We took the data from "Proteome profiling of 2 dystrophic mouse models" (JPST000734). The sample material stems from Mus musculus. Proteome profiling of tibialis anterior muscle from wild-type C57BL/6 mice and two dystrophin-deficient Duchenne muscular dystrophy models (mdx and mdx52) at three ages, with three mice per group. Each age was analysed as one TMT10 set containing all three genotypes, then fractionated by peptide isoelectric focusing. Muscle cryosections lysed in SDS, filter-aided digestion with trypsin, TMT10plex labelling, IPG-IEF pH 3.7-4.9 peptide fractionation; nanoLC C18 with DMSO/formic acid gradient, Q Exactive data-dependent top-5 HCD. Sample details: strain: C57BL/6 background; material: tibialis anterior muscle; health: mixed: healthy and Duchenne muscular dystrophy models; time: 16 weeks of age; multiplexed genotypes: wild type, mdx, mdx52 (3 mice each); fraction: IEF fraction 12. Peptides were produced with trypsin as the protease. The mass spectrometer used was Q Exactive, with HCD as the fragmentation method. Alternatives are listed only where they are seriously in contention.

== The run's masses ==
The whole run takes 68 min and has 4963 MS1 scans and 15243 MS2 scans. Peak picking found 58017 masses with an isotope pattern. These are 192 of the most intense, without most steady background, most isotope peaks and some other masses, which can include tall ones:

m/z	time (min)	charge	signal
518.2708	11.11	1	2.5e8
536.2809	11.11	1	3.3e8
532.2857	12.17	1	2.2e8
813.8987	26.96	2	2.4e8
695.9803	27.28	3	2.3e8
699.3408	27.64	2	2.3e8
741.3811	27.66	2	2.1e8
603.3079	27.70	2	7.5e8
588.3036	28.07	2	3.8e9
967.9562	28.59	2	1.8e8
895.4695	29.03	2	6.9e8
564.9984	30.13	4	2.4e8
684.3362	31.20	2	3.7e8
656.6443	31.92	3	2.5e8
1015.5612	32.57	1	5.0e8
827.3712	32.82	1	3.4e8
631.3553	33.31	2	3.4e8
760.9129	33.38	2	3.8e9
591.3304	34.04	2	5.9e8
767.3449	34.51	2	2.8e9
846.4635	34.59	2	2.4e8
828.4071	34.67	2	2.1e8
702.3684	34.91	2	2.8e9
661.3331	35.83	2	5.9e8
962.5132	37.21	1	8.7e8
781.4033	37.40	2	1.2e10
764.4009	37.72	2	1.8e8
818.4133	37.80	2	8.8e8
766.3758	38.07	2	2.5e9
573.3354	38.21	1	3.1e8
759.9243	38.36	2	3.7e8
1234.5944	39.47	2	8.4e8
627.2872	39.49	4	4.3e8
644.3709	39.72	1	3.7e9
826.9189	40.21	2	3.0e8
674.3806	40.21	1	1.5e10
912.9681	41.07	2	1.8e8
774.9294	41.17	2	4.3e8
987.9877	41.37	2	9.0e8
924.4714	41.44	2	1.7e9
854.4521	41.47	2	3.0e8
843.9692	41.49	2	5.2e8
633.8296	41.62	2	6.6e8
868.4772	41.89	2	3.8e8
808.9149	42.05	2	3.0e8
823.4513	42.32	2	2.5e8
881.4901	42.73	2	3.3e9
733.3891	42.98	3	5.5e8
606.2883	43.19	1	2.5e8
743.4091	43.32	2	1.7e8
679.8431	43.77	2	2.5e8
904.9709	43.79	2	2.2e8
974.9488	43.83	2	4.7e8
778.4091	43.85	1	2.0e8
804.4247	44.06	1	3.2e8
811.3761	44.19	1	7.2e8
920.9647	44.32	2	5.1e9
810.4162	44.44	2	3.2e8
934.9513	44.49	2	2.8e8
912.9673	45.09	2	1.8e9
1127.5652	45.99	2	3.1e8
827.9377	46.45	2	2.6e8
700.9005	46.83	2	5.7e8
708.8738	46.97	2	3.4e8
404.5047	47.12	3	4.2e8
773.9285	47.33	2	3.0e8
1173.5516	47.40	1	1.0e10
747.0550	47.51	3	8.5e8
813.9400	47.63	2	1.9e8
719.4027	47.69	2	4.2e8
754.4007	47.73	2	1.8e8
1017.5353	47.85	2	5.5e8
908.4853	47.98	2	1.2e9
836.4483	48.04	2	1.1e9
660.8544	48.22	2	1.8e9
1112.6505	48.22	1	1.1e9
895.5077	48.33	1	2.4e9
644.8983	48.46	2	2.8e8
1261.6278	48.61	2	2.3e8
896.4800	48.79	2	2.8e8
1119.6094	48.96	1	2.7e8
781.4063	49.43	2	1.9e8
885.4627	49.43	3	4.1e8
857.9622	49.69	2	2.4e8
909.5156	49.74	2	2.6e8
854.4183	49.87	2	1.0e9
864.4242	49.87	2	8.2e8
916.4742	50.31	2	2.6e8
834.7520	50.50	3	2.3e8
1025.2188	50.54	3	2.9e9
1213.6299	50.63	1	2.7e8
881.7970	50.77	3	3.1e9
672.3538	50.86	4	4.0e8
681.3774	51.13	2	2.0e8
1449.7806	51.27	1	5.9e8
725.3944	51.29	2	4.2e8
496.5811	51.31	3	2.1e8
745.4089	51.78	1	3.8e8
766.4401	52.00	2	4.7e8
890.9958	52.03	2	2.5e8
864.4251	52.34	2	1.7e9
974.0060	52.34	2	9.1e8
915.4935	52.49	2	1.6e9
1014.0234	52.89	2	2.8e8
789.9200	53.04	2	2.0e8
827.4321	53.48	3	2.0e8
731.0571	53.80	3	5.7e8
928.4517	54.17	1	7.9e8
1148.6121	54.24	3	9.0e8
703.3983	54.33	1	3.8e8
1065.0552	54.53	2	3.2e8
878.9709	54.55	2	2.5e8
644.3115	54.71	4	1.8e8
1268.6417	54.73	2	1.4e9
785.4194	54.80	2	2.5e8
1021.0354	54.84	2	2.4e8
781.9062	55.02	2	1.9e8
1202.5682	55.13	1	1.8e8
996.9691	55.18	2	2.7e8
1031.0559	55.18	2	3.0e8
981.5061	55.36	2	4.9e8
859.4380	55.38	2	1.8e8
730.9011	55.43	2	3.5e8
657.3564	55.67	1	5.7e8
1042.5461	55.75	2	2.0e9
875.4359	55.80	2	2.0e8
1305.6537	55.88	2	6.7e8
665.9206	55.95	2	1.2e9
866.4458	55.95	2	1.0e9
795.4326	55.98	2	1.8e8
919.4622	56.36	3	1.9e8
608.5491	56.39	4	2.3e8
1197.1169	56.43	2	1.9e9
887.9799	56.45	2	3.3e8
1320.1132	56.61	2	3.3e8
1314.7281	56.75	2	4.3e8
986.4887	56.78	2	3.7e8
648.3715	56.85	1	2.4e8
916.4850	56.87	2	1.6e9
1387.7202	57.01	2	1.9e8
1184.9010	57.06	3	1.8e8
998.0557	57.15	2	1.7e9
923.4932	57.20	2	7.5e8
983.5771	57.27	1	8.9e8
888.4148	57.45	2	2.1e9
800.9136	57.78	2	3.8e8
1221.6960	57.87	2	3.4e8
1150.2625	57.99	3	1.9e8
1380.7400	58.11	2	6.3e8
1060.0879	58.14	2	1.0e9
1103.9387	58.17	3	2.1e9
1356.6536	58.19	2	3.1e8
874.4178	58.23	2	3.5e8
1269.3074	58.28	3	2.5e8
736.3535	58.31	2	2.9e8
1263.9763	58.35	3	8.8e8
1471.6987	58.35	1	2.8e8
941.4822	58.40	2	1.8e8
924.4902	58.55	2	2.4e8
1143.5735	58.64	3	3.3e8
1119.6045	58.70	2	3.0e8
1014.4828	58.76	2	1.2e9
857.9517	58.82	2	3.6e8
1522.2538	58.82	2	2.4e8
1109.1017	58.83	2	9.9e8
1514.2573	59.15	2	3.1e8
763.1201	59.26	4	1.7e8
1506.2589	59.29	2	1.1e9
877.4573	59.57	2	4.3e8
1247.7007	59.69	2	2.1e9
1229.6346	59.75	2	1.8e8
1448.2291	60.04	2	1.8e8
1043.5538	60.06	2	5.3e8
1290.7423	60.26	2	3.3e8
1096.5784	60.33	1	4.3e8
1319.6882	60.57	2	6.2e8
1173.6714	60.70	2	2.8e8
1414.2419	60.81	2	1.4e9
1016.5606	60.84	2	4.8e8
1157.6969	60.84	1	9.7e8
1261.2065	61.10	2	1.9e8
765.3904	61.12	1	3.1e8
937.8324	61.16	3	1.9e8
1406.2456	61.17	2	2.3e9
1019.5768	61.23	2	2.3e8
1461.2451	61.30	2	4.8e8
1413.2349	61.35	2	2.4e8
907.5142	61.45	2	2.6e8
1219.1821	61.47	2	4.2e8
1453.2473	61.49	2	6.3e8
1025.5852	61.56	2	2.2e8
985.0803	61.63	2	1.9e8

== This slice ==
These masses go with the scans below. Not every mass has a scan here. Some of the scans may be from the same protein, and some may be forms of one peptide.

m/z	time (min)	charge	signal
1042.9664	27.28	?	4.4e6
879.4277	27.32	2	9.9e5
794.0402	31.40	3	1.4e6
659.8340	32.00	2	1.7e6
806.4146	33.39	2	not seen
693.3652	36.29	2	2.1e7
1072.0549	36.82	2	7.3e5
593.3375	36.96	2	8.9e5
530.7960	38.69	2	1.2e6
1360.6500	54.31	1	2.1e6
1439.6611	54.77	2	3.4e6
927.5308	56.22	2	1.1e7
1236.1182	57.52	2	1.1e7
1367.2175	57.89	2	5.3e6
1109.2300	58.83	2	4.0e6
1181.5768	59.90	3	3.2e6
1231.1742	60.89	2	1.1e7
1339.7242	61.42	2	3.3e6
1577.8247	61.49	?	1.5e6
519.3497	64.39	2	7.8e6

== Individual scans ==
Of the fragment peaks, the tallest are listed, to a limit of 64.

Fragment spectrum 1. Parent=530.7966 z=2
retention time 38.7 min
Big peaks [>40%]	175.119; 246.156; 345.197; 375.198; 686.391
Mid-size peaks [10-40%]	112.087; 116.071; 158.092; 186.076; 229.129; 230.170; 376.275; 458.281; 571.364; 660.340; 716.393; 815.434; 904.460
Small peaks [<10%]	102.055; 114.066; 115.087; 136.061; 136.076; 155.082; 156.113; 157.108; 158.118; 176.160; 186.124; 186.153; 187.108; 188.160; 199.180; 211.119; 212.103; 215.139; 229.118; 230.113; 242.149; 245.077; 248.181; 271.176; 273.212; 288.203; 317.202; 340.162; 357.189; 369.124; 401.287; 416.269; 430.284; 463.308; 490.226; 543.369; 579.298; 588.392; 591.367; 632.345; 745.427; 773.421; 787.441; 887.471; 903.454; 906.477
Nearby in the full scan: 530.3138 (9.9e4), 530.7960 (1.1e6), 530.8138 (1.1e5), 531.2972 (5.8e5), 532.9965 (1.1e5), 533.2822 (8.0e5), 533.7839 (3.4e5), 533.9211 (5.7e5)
Fragment assignments:
| m/z | ion |
|---|---|
| 175.119 | y1 +R |
| 246.156 | y2 +A |
| 375.198 | y3 +E |
| 490.226 | y4 +D |
| 716.393 | y6 +LL |
| 345.197 | b1 +(tmt)-D |
| 458.281 | b2 +L |
| 571.364 | b3 +L |
| 686.391 | b4 +D |
| 815.434 | b5 +E |
| 157.108 | y1-H2O |
| 158.092 | y1-NH3 |
| 229.129 | y2-NH3 |
| 357.189 | y3-H2O |
| 317.202 | a1 |
| 430.284 | a2 |
| 543.369 | a3 |
| 787.441 | a5 |
| 229.118 | LD internal |
| 245.077 | DE internal |
| 102.055 | imm. E |
| 112.087 | imm. R-NH3 |
| 230.170 | intact tag |
Likeliest peptide: (tmt)-DLLDEAR (secure, 99%)

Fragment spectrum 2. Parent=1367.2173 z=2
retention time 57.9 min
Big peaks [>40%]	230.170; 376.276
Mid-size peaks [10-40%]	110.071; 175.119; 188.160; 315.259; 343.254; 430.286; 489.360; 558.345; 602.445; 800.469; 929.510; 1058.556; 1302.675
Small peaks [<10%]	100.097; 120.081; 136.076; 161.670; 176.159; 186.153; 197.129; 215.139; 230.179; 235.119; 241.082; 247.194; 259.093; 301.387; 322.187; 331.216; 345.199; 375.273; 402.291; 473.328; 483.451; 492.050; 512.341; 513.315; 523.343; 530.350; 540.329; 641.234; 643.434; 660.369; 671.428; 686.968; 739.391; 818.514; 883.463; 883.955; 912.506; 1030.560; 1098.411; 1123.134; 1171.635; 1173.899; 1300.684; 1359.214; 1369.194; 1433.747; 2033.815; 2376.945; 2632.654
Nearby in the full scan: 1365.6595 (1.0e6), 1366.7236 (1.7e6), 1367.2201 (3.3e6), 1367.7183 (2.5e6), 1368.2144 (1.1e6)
Fragment assignments:
| m/z | ion |
|---|---|
| 376.276 | y1 +K(tmt) |
| 489.360 | y2 +L |
| 602.445 | y3 +L |
| 818.514 | y5 +SE |
| 343.254 | b1 +(tmt)-L |
| 430.286 | b2 +S |
| 558.345 | b3 +Q |
| 671.428 | b4 +L |
| 800.469 | b5 +E |
| 929.510 | b6 +E |
| 1058.556 | b7 +E |
| 1171.635 | b8 +L |
| 1300.684 | b9 +E |
| 540.329 | b3-H2O |
| 315.259 | a1 |
| 402.291 | a2 |
| 530.350 | a3 |
| 643.434 | a4 |
| 1030.560 | a7 |
| 241.082 | EE-H2O internal |
| 259.093 | EE internal |
| 230.170 | intact tag |
Likeliest peptide: (tmt)-LSQLEEELEEEQNNSELLK(tmt) selected as M+1 (favoured, 75%); (tmt)-LSQLEEELEEEQNN(deam)SELLK(tmt) (outside chance, 15%); (tmt)-LSQLEEELEEEQN(deam)NSELLK(tmt) (outside chance, 5%)

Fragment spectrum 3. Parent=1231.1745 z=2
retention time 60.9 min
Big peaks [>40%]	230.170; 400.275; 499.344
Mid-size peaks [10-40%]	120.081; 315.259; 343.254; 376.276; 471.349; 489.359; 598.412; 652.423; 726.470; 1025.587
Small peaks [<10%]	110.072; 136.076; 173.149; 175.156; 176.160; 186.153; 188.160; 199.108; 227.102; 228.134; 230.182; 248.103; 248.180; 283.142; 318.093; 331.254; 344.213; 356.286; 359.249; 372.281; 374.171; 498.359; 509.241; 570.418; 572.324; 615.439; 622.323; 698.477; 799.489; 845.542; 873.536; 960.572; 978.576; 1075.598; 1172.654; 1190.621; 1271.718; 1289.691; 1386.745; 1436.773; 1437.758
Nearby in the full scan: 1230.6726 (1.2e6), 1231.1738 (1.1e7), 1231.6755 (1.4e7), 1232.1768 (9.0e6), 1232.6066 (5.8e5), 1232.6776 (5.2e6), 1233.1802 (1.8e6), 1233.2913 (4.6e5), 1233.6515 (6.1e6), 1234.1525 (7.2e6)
Fragment assignments:
| m/z | ion |
|---|---|
| 376.276 | y1 +K(tmt) |
| 489.359 | y2 +L |
| 652.423 | y3 +Y |
| 799.489 | y4 +F |
| 1025.587 | y6 +PE |
| 1172.654 | y7 +F |
| 1271.718 | y8 +V |
| 1386.745 | y9 +D |
| 343.254 | b1 +(tmt)-I |
| 400.275 | b2 +G |
| 499.344 | b3 +V |
| 598.412 | b4 +V |
| 726.470 | b5 +Q |
| 873.536 | b6 +F |
| 960.572 | b7 +S |
| 1075.598 | b8 +N(deam) |
| 1190.621 | b9 +D |
| 1289.691 | b10 +V |
| 1436.773 | b11 +F |
| 359.249 | y1-NH3 |
| 315.259 | a1 |
| 372.281 | a2 |
| 471.349 | a3 |
| 570.418 | a4 |
| 698.477 | a5 |
| 845.542 | a6 |
| 199.108 | PE-CO internal |
| 227.102 | PE internal |
| 228.134 | VQ internal |
| 318.093 | SN(deam)D internal |
| 374.171 | FPE internal |
| 120.081 | imm. F |
| 136.076 | imm. Y |
| 230.170 | intact tag |
Likeliest peptide: (tmt)-IGVVQFSN(deam)DVFPEFYLK(tmt) (secure, 99%)

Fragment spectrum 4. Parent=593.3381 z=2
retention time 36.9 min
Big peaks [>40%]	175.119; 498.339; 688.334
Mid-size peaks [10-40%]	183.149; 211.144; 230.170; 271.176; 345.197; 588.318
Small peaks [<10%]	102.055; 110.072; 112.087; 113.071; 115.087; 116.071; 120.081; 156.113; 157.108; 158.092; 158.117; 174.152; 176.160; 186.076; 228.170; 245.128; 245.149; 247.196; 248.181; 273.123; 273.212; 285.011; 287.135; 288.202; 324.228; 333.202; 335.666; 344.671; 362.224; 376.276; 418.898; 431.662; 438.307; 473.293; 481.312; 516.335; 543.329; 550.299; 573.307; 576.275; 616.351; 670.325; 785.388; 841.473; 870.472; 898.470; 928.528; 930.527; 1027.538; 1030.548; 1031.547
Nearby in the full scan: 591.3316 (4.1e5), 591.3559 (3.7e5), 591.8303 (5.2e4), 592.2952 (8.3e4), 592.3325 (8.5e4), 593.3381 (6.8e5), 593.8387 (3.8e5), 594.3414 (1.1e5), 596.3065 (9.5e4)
Fragment assignments:
| m/z | ion |
|---|---|
| 175.119 | y1 +R |
| 288.202 | y2 +L |
| 498.339 | y4 +PI |
| 841.473 | y6 +K(succ)D |
| 345.197 | b1 +(tmt)-D |
| 573.307 | b2 +K(succ) |
| 688.334 | b3 +D |
| 785.388 | b4 +P |
| 898.470 | b5 +I |
| 157.108 | y1-H2O |
| 158.092 | y1-NH3 |
| 271.176 | y2-NH3 |
| 481.312 | y4-NH3 |
| 670.325 | b3-H2O |
| 870.472 | a5 |
| 183.149 | PI-CO internal |
| 211.144 | PI internal |
| 324.228 | PIL internal |
| 112.087 | imm. R-NH3 |
| 230.170 | intact tag |
Likeliest peptide: (tmt)-DK(succ)DPILR (probable, 90%)

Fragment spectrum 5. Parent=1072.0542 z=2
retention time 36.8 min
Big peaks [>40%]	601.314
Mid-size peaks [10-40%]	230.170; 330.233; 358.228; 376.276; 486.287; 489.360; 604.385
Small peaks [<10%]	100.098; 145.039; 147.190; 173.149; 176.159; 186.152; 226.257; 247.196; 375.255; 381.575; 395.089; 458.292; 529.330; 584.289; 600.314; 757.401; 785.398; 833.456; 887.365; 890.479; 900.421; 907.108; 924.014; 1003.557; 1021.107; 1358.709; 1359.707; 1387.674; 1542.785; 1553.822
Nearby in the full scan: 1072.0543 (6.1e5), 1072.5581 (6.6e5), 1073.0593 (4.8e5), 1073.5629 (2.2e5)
Fragment assignments:
| m/z | ion |
|---|---|
| 376.276 | y1 +K(tmt) |
| 489.360 | y2 +L |
| 604.385 | y3 +D |
| 833.456 | y6 +GGD |
| 890.479 | y7 +G |
| 1003.557 | y8 +L |
| 1358.709 | y12 |
| 1542.785 | y14 +PS |
| 358.228 | b1 +(tmt)-Q |
| 486.287 | b2 +Q |
| 601.314 | b3 +D |
| 785.398 | b5 +PS |
| 584.289 | b3-NH3 |
| 330.233 | a1 |
| 458.292 | a2 |
| 757.401 | a5 |
| 230.170 | intact tag |
| 1359.707 | y12 isotope |
Likeliest peptide: (tmt)-QQDPSPGSNLGGGDDLK(tmt) (secure, 99%)

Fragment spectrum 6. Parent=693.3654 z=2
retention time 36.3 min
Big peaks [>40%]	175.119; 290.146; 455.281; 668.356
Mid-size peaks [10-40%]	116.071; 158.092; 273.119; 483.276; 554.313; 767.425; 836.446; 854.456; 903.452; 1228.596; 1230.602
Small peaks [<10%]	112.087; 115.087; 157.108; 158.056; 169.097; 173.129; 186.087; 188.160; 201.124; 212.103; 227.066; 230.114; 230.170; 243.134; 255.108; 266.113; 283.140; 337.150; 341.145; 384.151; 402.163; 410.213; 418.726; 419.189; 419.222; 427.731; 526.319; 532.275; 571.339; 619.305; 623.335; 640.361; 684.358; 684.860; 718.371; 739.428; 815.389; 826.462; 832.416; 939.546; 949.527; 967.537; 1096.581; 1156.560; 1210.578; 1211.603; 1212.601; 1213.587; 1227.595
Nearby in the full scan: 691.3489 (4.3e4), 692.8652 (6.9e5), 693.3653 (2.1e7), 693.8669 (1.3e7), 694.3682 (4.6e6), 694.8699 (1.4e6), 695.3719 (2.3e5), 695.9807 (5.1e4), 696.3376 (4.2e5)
Fragment assignments:
| m/z | ion |
|---|---|
| 175.119 | y1 +R |
| 290.146 | y2 +D |
| 419.189 | y3 +E |
| 532.275 | y4 +I |
| 619.305 | y5 +S |
| 718.371 | y6 +V |
| 832.416 | y7 +N |
| 903.452 | y8 +A |
| 483.276 | b3 +(tmt)-D(-h2o)GV |
| 554.313 | b4 +A |
| 668.356 | b5 +N |
| 767.425 | b6 +V |
| 854.456 | b7 +S |
| 967.537 | b8 +I |
| 1096.581 | b9 +E |
| 1211.603 | b10 +D |
| 157.108 | y1-H2O |
| 158.092 | y1-NH3 |
| 273.119 | y2-NH3 |
| 402.163 | y3-NH3 |
| 815.389 | y7-NH3 |
| 836.446 | b7-H2O |
| 949.527 | b8-H2O |
| 455.281 | a3 |
| 526.319 | a4 |
| 640.361 | a5 |
| 739.428 | a6 |
| 826.462 | a7 |
| 939.546 | a8 |
| 684.358 | precursor-H2O++ |
| 173.129 | SI-CO internal |
| 186.087 | AN internal |
| 201.124 | SI internal |
| 243.134 | IE internal |
| 112.087 | imm. R-NH3 |
| 230.170 | intact tag |
| 684.860 | precursor-H2O++ isotope |
| 1212.601 | b10 isotope |
Likeliest peptide: (tmt)-D(-h2o)GVANVSIEDR (probable, 85%)

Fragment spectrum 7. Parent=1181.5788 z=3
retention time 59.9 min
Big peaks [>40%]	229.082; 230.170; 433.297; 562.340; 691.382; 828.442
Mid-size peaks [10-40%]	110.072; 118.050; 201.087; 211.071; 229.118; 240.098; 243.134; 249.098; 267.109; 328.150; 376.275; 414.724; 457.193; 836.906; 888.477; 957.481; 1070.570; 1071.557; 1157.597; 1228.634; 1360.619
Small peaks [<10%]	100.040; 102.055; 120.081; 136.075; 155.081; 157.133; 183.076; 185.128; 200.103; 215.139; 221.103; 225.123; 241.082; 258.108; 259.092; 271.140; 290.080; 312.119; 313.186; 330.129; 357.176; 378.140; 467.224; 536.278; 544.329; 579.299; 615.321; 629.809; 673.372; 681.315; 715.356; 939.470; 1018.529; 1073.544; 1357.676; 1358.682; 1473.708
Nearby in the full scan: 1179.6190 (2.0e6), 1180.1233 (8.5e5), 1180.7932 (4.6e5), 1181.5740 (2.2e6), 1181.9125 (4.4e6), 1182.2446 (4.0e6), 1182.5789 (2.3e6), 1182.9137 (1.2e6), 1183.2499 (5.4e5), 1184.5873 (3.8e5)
Fragment assignments:
| m/z | ion |
|---|---|
| 376.275 | y1 +K(tmt) |
| 433.297 | y2 +G |
| 562.340 | y3 +E |
| 691.382 | y4 +E |
| 828.442 | y5 +H |
| 414.724 | y5++ |
| 957.481 | y6 +E |
| 1070.570 | y7 +L |
| 1157.597 | y8 +S |
| 579.299 | y8++ |
| 1228.634 | y9 +A |
| 1357.676 | y10 +E |
| 1071.557 | b6 |
| 536.278 | b6++ |
| 1360.619 | b8 +C(cam)E |
| 1473.708 | b9 +L |
| 836.906 | b11++ +QA |
| 544.329 | y3-H2O |
| 673.372 | y4-H2O |
| 939.470 | y6-H2O |
| 157.133 | AL-CO internal |
| 183.076 | EA-H2O internal |
| 185.128 | AL internal |
| 200.103 | QA internal |
| 201.087 | EA internal |
| 215.139 | EL-CO internal |
| 225.123 | EL-H2O internal |
| 229.118 | VE internal |
| 240.098 | EQ-H2O internal |
| 241.082 | EE-H2O internal |
| 243.134 | EL internal |
| 249.098 | EH-H2O internal |
| 258.108 | EQ internal |
| 259.092 | EE internal |
| 267.109 | EH internal |
| 271.140 | QAA internal |
| 290.080 | C(cam)E internal |
| 312.119 | EEA-H2O internal |
| 313.186 | LQA internal |
| 330.129 | EEA internal |
| 357.176 | VEQ internal |
| 467.224 | SLEH internal |
| 102.055 | imm. E |
| 110.072 | imm. H |
| 230.170 | intact tag |
| 1358.682 | y10 isotope |
Likeliest peptide: (tmt)-QVEQEK(succ)C(cam)ELQAALEEAEASLEHEEGK(tmt) (uncertain, 45%); (tmt)-QVEQEK(succ)C(cam)EIQAALEEAEASLEHEEGK(tmt) (uncertain, 45%)

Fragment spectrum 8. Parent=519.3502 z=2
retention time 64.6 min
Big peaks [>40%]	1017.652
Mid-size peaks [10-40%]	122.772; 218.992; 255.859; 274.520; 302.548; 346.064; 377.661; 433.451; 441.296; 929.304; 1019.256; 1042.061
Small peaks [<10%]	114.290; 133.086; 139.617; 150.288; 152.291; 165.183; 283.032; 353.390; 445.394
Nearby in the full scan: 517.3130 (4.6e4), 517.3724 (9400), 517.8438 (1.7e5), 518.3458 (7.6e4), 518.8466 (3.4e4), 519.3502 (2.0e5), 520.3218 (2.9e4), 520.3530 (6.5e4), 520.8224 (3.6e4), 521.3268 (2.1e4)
Fragment assignments: -
Likeliest peptide: unidentified

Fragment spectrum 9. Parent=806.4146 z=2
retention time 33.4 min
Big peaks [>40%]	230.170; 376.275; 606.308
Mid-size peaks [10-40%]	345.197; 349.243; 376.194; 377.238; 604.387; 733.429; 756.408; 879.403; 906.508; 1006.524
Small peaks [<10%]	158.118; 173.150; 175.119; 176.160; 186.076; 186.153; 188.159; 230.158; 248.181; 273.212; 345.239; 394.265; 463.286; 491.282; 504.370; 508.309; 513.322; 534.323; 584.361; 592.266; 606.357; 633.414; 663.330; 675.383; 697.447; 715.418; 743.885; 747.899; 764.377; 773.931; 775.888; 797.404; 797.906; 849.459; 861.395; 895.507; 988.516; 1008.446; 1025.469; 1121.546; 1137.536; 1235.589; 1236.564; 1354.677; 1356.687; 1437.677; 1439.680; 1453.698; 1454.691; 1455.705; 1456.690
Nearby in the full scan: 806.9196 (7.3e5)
Fragment assignments:
| m/z | ion |
|---|---|
| 376.275 | y1 +K(tmt) |
| 604.387 | y2 +K(succ) |
| 733.429 | y3 +E |
| 1006.524 | y6 +GTD |
| 1121.546 | y7 +D |
| 1235.589 | y8 +N |
| 377.238 | b1 +(tmt)-F |
| 491.282 | b2 +N |
| 606.308 | b3 +D |
| 663.330 | b4 +G |
| 764.377 | b5 +T |
| 879.403 | b6 +D |
| 1008.446 | b7 +E |
| 1236.564 | b8 +K(succ) |
| 715.418 | y3-H2O |
| 988.516 | y6-H2O |
| 861.395 | b6-H2O |
| 349.243 | a1 |
| 463.286 | a2 |
| 797.404 | precursor-H2O++ |
| 797.906 | precursor-NH3++ |
| 230.170 | intact tag |
Likeliest peptide: (tmt)-FNDGTDEK(succ)K(tmt) (probable, 90%)

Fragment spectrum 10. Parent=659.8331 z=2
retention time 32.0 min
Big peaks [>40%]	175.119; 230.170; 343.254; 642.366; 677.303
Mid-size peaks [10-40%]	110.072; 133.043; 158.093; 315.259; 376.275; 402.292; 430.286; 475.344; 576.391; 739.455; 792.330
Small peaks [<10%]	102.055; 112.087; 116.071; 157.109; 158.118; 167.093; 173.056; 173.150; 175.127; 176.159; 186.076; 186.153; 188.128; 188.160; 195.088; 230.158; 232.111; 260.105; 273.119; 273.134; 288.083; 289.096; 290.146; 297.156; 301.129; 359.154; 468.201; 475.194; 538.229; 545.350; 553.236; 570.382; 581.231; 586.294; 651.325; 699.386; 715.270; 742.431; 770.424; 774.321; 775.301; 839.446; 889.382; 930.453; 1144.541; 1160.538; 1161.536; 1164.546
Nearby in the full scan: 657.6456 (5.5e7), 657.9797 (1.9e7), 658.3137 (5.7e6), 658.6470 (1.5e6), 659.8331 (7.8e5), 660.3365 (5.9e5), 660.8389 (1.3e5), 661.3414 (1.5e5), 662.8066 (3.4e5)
Fragment assignments:
| m/z | ion |
|---|---|
| 175.119 | y1 +R |
| 290.146 | y2 +D |
| 677.303 | y6 |
| 792.330 | y7 +N(deam) |
| 889.382 | y8 +P |
| 343.254 | b1 +(tmt)-L |
| 430.286 | b2 +S |
| 642.366 | b4 +PN(deam) |
| 699.386 | b5 +G |
| 770.424 | b6 +A |
| 930.453 | b7 +C(cam) |
| 1144.541 | b9 +VD |
| 157.109 | y1-H2O |
| 158.093 | y1-NH3 |
| 273.119 | y2-NH3 |
| 774.321 | y7-H2O |
| 775.301 | y7-NH3 |
| 315.259 | a1 |
| 402.292 | a2 |
| 742.431 | a6 |
| 651.325 | precursor-NH3++ |
| 173.056 | N(deam)G internal |
| 232.111 | C(cam)V-CO internal |
| 260.105 | C(cam)V internal |
| 289.096 | GAC(cam) internal |
| 112.087 | imm. R-NH3 |
| 133.043 | imm. C(cam) |
| 230.170 | intact tag |
Likeliest peptide: (tmt)-LSPN(deam)GAC(cam)VDR (secure, 99%)

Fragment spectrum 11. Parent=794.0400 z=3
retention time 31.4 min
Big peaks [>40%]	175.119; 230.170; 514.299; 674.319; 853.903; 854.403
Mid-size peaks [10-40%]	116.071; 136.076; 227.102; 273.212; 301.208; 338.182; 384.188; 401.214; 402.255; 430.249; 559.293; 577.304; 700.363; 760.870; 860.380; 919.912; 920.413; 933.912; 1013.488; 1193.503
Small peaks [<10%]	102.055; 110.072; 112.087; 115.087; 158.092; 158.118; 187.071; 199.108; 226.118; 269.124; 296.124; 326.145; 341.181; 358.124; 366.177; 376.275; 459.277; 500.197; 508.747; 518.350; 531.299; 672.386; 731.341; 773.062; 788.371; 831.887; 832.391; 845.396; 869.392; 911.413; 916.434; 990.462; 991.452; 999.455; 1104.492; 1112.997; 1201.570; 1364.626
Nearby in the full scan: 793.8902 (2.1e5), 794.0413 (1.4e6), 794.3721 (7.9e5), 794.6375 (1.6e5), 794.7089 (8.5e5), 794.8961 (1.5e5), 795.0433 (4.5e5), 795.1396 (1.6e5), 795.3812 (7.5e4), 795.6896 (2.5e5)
Fragment assignments:
| m/z | ion |
|---|---|
| 175.119 | y1 +R |
| 401.214 | y3 +PE |
| 514.299 | y4 +I |
| 700.363 | y6 +GE |
| 916.434 | y8 +SE |
| 1013.488 | y9 +P |
| 1201.570 | y11 +ST |
| 1364.626 | y12 +Y |
| 760.870 | y13++ +R |
| 853.903 | y15++ +GE |
| 911.413 | y16++ +N(deam) |
| 301.208 | b1 +(tmt)-A |
| 430.249 | b2 +E |
| 559.293 | b3 +E |
| 674.319 | b4 +N(deam) |
| 731.341 | b5 +G |
| 860.380 | b6 +E |
| 508.747 | b7++ +R |
| 869.392 | b14++ |
| 933.912 | b15++ +E |
| 990.462 | b16++ +I |
| 158.092 | y1-NH3 |
| 384.188 | y3-NH3 |
| 845.396 | y15-NH3++ |
| 999.455 | b7-NH3 |
| 273.212 | a1 |
| 402.255 | a2 |
| 531.299 | a3 |
| 832.391 | a6 |
| 788.371 | precursor-NH3+++ |
| 187.071 | GE internal |
| 199.108 | TP internal |
| 227.102 | PE internal |
| 500.197 | PSEGE internal |
| 102.055 | imm. E |
| 112.087 | imm. R-NH3 |
| 136.076 | imm. Y |
| 230.170 | intact tag |
| 854.403 | y15++ isotope |
Likeliest peptide: (tmt)-AEEN(deam)GERYSTPSEGEIPER (secure, 99%)

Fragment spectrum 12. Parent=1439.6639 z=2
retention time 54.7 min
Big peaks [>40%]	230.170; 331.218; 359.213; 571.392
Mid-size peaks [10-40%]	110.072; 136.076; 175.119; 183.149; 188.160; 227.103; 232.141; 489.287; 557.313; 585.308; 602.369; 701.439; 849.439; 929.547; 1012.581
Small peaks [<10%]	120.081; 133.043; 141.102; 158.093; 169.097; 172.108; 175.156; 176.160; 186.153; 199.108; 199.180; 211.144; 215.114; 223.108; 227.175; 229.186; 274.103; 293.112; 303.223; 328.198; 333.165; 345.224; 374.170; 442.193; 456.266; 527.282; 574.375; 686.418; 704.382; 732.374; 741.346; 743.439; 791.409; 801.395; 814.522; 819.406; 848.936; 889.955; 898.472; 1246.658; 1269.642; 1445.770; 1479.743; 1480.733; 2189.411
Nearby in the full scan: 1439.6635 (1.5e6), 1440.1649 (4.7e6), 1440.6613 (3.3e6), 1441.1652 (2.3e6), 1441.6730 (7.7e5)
Fragment assignments:
| m/z | ion |
|---|---|
| 175.119 | y1 +R |
| 232.141 | y2 +G |
| 345.224 | y3 +I |
| 571.392 | y5 +LL |
| 686.418 | y6 +D |
| 743.439 | y7 +G |
| 1012.581 | y10 +PAT |
| 359.213 | b1 +(tmt)-E |
| 456.266 | b2 +P |
| 585.308 | b3 +E |
| 732.374 | b4 +F |
| 819.406 | b5 +S |
| 158.093 | y1-NH3 |
| 215.114 | y2-NH3 |
| 328.198 | y3-NH3 |
| 801.395 | b5-H2O |
| 331.218 | a1 |
| 557.313 | a3 |
| 704.382 | a4 |
| 791.409 | a5 |
| 141.102 | PA-CO internal |
| 169.097 | PA internal |
| 199.108 | PE-CO internal |
| 199.180 | LL-CO internal |
| 227.103 | PE internal |
| 227.175 | LL internal |
| 274.103 | EGS internal |
| 374.170 | PEF internal |
| 442.193 | PATGD internal |
| 120.081 | imm. F |
| 133.043 | imm. C(cam) |
| 136.076 | imm. Y |
| 230.170 | intact tag |
Likeliest peptide: (tmt)-EPEFSYGC(cam)AEGSC(cam)YPATGDLLIGR (secure, 99%)

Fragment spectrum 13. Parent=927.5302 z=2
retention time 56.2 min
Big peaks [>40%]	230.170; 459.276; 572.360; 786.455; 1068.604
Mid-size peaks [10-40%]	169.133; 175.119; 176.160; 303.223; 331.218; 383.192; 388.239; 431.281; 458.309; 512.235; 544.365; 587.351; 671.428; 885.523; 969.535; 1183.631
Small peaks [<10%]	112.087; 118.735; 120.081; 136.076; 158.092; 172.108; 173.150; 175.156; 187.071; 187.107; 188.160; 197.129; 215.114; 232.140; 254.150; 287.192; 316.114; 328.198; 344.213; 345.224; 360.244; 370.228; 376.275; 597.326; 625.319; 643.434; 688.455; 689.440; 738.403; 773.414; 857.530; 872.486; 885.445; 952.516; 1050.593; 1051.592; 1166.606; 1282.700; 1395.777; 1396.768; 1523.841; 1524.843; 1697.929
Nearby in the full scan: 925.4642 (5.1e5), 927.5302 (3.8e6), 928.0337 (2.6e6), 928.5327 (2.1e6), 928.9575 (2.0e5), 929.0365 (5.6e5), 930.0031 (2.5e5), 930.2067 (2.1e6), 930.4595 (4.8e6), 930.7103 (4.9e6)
Fragment assignments:
| m/z | ion |
|---|---|
| 175.119 | y1 +R |
| 232.140 | y2 +G |
| 345.224 | y3 +L |
| 458.309 | y4 +L |
| 587.351 | y5 +E |
| 773.414 | y7 +GE |
| 872.486 | y8 +V |
| 969.535 | y9 +P |
| 1068.604 | y10 +V |
| 1183.631 | y11 +D |
| 1282.700 | y12 +V |
| 1395.777 | y13 +I |
| 1523.841 | y15 +GA |
| 331.218 | b1 +(tmt)-T |
| 388.239 | b2 +G |
| 459.276 | b3 +A |
| 572.360 | b4 +I |
| 671.428 | b5 +V |
| 786.455 | b6 +D |
| 885.523 | b7 +V |
| 158.092 | y1-NH3 |
| 215.114 | y2-NH3 |
| 328.198 | y3-NH3 |
| 952.516 | y9-NH3 |
| 1050.593 | y10-H2O |
| 1166.606 | y11-NH3 |
| 370.228 | b2-H2O |
| 303.223 | a1 |
| 360.244 | a2 |
| 431.281 | a3 |
| 544.365 | a4 |
| 643.434 | a5 |
| 857.530 | a7 |
| 169.133 | VP-CO internal |
| 187.071 | GE internal |
| 197.129 | VP internal |
| 254.150 | PVG internal |
| 316.114 | GEE internal |
| 383.192 | PVGE internal |
| 512.235 | PVGEE internal |
| 625.319 | PVGEEL internal |
| 112.087 | imm. R-NH3 |
| 230.170 | intact tag |
| 1051.592 | y10-H2O isotope |
| 1396.768 | y13 isotope |
| 1524.843 | y15 isotope |
Likeliest peptide: (tmt)-TGAIVDVPVGEELLGR (secure, 99%)

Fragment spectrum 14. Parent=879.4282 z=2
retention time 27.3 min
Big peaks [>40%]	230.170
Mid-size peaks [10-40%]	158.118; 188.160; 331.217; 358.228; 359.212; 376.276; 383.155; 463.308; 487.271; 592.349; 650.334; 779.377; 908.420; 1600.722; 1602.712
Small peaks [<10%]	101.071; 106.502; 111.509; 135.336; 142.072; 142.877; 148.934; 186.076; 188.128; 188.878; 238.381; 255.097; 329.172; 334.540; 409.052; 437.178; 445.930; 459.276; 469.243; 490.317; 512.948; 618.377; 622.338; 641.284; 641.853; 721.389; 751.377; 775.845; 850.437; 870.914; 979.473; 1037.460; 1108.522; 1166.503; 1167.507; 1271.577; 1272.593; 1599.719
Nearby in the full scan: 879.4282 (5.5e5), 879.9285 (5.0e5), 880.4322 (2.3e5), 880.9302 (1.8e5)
Fragment assignments:
| m/z | ion |
|---|---|
| 376.276 | y1 +K(tmt) |
| 463.308 | y2 +S |
| 592.349 | y3 +E |
| 721.389 | y4 +Q(deam) |
| 850.437 | y5 +E |
| 979.473 | y6 +E |
| 1108.522 | y7 +E |
| 1271.577 | y8 +Y |
| 359.212 | b1 +(tmt)-E |
| 487.271 | b2 +Q |
| 650.334 | b3 +Y |
| 779.377 | b4 +E |
| 908.420 | b5 +E |
| 1037.460 | b6 +E |
| 1166.503 | b7 +Q(deam) |
| 331.217 | a1 |
| 459.276 | a2 |
| 622.338 | a3 |
| 751.377 | a4 |
| 870.914 | precursor-NH3++ |
| 101.071 | imm. Q |
| 230.170 | intact tag |
| 1167.507 | b7 isotope |
Likeliest peptide: (tmt)-EQYEEEQ(deam)ESK(tmt) (secure, 99%)

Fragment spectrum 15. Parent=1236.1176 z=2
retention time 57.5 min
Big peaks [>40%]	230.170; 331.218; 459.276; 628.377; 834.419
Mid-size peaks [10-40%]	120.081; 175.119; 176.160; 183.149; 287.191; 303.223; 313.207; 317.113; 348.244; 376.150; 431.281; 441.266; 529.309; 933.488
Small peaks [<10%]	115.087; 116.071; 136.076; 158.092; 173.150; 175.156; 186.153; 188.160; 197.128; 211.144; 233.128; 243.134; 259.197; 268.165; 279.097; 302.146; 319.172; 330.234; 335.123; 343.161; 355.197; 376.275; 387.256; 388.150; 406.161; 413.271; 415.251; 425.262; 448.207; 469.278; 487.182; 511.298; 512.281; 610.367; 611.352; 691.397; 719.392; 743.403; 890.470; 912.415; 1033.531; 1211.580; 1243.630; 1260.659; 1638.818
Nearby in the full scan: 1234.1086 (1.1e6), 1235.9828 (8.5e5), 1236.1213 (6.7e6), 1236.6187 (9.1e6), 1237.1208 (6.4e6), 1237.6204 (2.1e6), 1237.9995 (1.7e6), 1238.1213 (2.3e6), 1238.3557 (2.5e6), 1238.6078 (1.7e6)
Fragment assignments:
| m/z | ion |
|---|---|
| 175.119 | y1 +R |
| 319.172 | y3 +GS |
| 529.309 | y5 +PI |
| 628.377 | y6 +V |
| 743.403 | y7 +D |
| 890.470 | y8 +F |
| 1033.531 | y9 +E(me) |
| 1260.659 | y11 +QV |
| 331.218 | b1 +(tmt)-T |
| 459.276 | b2 +Q |
| 719.392 | b4 +PY |
| 834.419 | b5 +D |
| 933.488 | b6 +V |
| 1211.580 | b8 +YD |
| 158.092 | y1-NH3 |
| 302.146 | y3-NH3 |
| 511.298 | y5-H2O |
| 512.281 | y5-NH3 |
| 610.367 | y6-H2O |
| 611.352 | y6-NH3 |
| 1243.630 | y11-NH3 |
| 441.266 | b2-H2O |
| 303.223 | a1 |
| 431.281 | a2 |
| 691.397 | a4 |
| 183.149 | PI-CO internal |
| 197.128 | VP internal |
| 211.144 | PI internal |
| 243.134 | VE(me) internal |
| 268.165 | PIG internal |
| 279.097 | YD internal |
| 343.161 | DQV internal |
| 355.197 | PIGS internal |
| 376.150 | PYD internal |
| 388.150 | E(me)FD-H2O internal |
| 406.161 | E(me)FD internal |
| 120.081 | imm. F |
| 136.076 | imm. Y |
| 230.170 | intact tag |
Likeliest peptide: (tmt)-TQPYDVYDQVE(me)FDVPIGSR (probable, 90%)

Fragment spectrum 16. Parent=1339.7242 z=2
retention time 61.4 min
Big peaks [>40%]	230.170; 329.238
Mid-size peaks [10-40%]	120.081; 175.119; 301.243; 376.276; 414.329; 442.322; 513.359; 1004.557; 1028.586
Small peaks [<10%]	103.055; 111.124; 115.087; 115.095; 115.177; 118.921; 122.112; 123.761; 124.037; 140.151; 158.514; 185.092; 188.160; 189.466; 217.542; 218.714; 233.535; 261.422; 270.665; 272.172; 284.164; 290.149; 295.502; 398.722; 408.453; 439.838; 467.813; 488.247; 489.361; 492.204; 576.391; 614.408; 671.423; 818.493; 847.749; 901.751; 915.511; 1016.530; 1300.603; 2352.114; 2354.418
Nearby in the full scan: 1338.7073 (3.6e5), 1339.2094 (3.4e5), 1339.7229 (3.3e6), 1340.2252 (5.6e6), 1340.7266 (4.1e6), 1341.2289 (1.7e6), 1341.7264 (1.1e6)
Fragment assignments:
| m/z | ion |
|---|---|
| 175.119 | y1 +R |
| 272.172 | y2 +P |
| 915.511 | y8 |
| 1028.586 | y9 +I |
| 329.238 | b1 +(tmt)-V |
| 442.322 | b2 +I |
| 513.359 | b3 +A |
| 614.408 | b4 +T |
| 671.423 | b5 +G |
| 818.493 | b6 +F |
| 1004.557 | b8 +AD |
| 301.243 | a1 |
| 414.329 | a2 |
| 120.081 | imm. F |
| 230.170 | intact tag |
Likeliest peptide: (tmt)-VIATGFADLGFDVDIGPLFQTPR (secure, 98%)

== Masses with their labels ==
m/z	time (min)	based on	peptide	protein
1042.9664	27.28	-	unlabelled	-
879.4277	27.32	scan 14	(tmt)-EQYEEEQ(deam)ESK(tmt)	Myh2
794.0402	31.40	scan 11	(tmt)-AEEN(deam)GERYSTPSEGEIPER	Ttn
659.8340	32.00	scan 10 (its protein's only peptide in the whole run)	(tmt)-LSPN(deam)GAC(cam)VDR	Fbn2 (rests on one peptide)
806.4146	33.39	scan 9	(tmt)-FNDGTDEK(succ)K(tmt)	Atp5f1a
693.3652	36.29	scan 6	(tmt)-D(-h2o)GVANVSIEDR	Sod1
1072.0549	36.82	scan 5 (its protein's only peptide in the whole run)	(tmt)-QQDPSPGSNLGGGDDLK(tmt)	Cbfb (rests on one peptide)
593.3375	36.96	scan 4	(tmt)-DK(succ)DPILR	Psmd1
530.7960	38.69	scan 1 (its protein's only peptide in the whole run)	(tmt)-DLLDEAR	Klhl8 (rests on one peptide)
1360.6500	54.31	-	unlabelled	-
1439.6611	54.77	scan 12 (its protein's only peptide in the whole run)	(tmt)-EPEFSYGC(cam)AEGSC(cam)YPATGDLLIGR	Lamb1 (rests on one peptide)
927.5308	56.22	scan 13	(tmt)-TGAIVDVPVGEELLGR	Atp5f1a
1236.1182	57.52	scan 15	(tmt)-TQPYDVYDQVE(me)FDVPIGSR	Ndufs2
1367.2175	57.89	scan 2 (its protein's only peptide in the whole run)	(tmt)-LSQLEEELEEEQNNSELLK(tmt) selected as M+1 (uncertain)	Myh14 (rests on one peptide)
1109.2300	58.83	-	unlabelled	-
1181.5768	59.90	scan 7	(tmt)-QVEQEK(succ)C(cam)ELQAALEEAEASLEHEEGK(tmt) (I or L uncertain)	Myh2 (or a close relative)
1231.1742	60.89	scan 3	(tmt)-IGVVQFSN(deam)DVFPEFYLK(tmt)	Col6a3
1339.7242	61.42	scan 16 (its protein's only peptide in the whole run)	(tmt)-VIATGFADLGFDVDIGPLFQTPR	Mmut (rests on one peptide)
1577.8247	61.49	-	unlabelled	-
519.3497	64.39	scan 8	unlabelled	-

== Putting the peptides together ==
- Scans 7 and 14: 2 peptides of Myosin-2 (Myh2, G3UW82). These scans cover residues 1352-1361 and 1539-1564 of its 1942 residues. 1 of the peptides could also come from a close relative.
- Scans 9 and 13: 2 peptides of ATP synthase F(1) complex subunit alpha, mitochondrial (Atp5f1a, Q03265). These scans cover residues 134-149 and 232-240 of its 553 residues.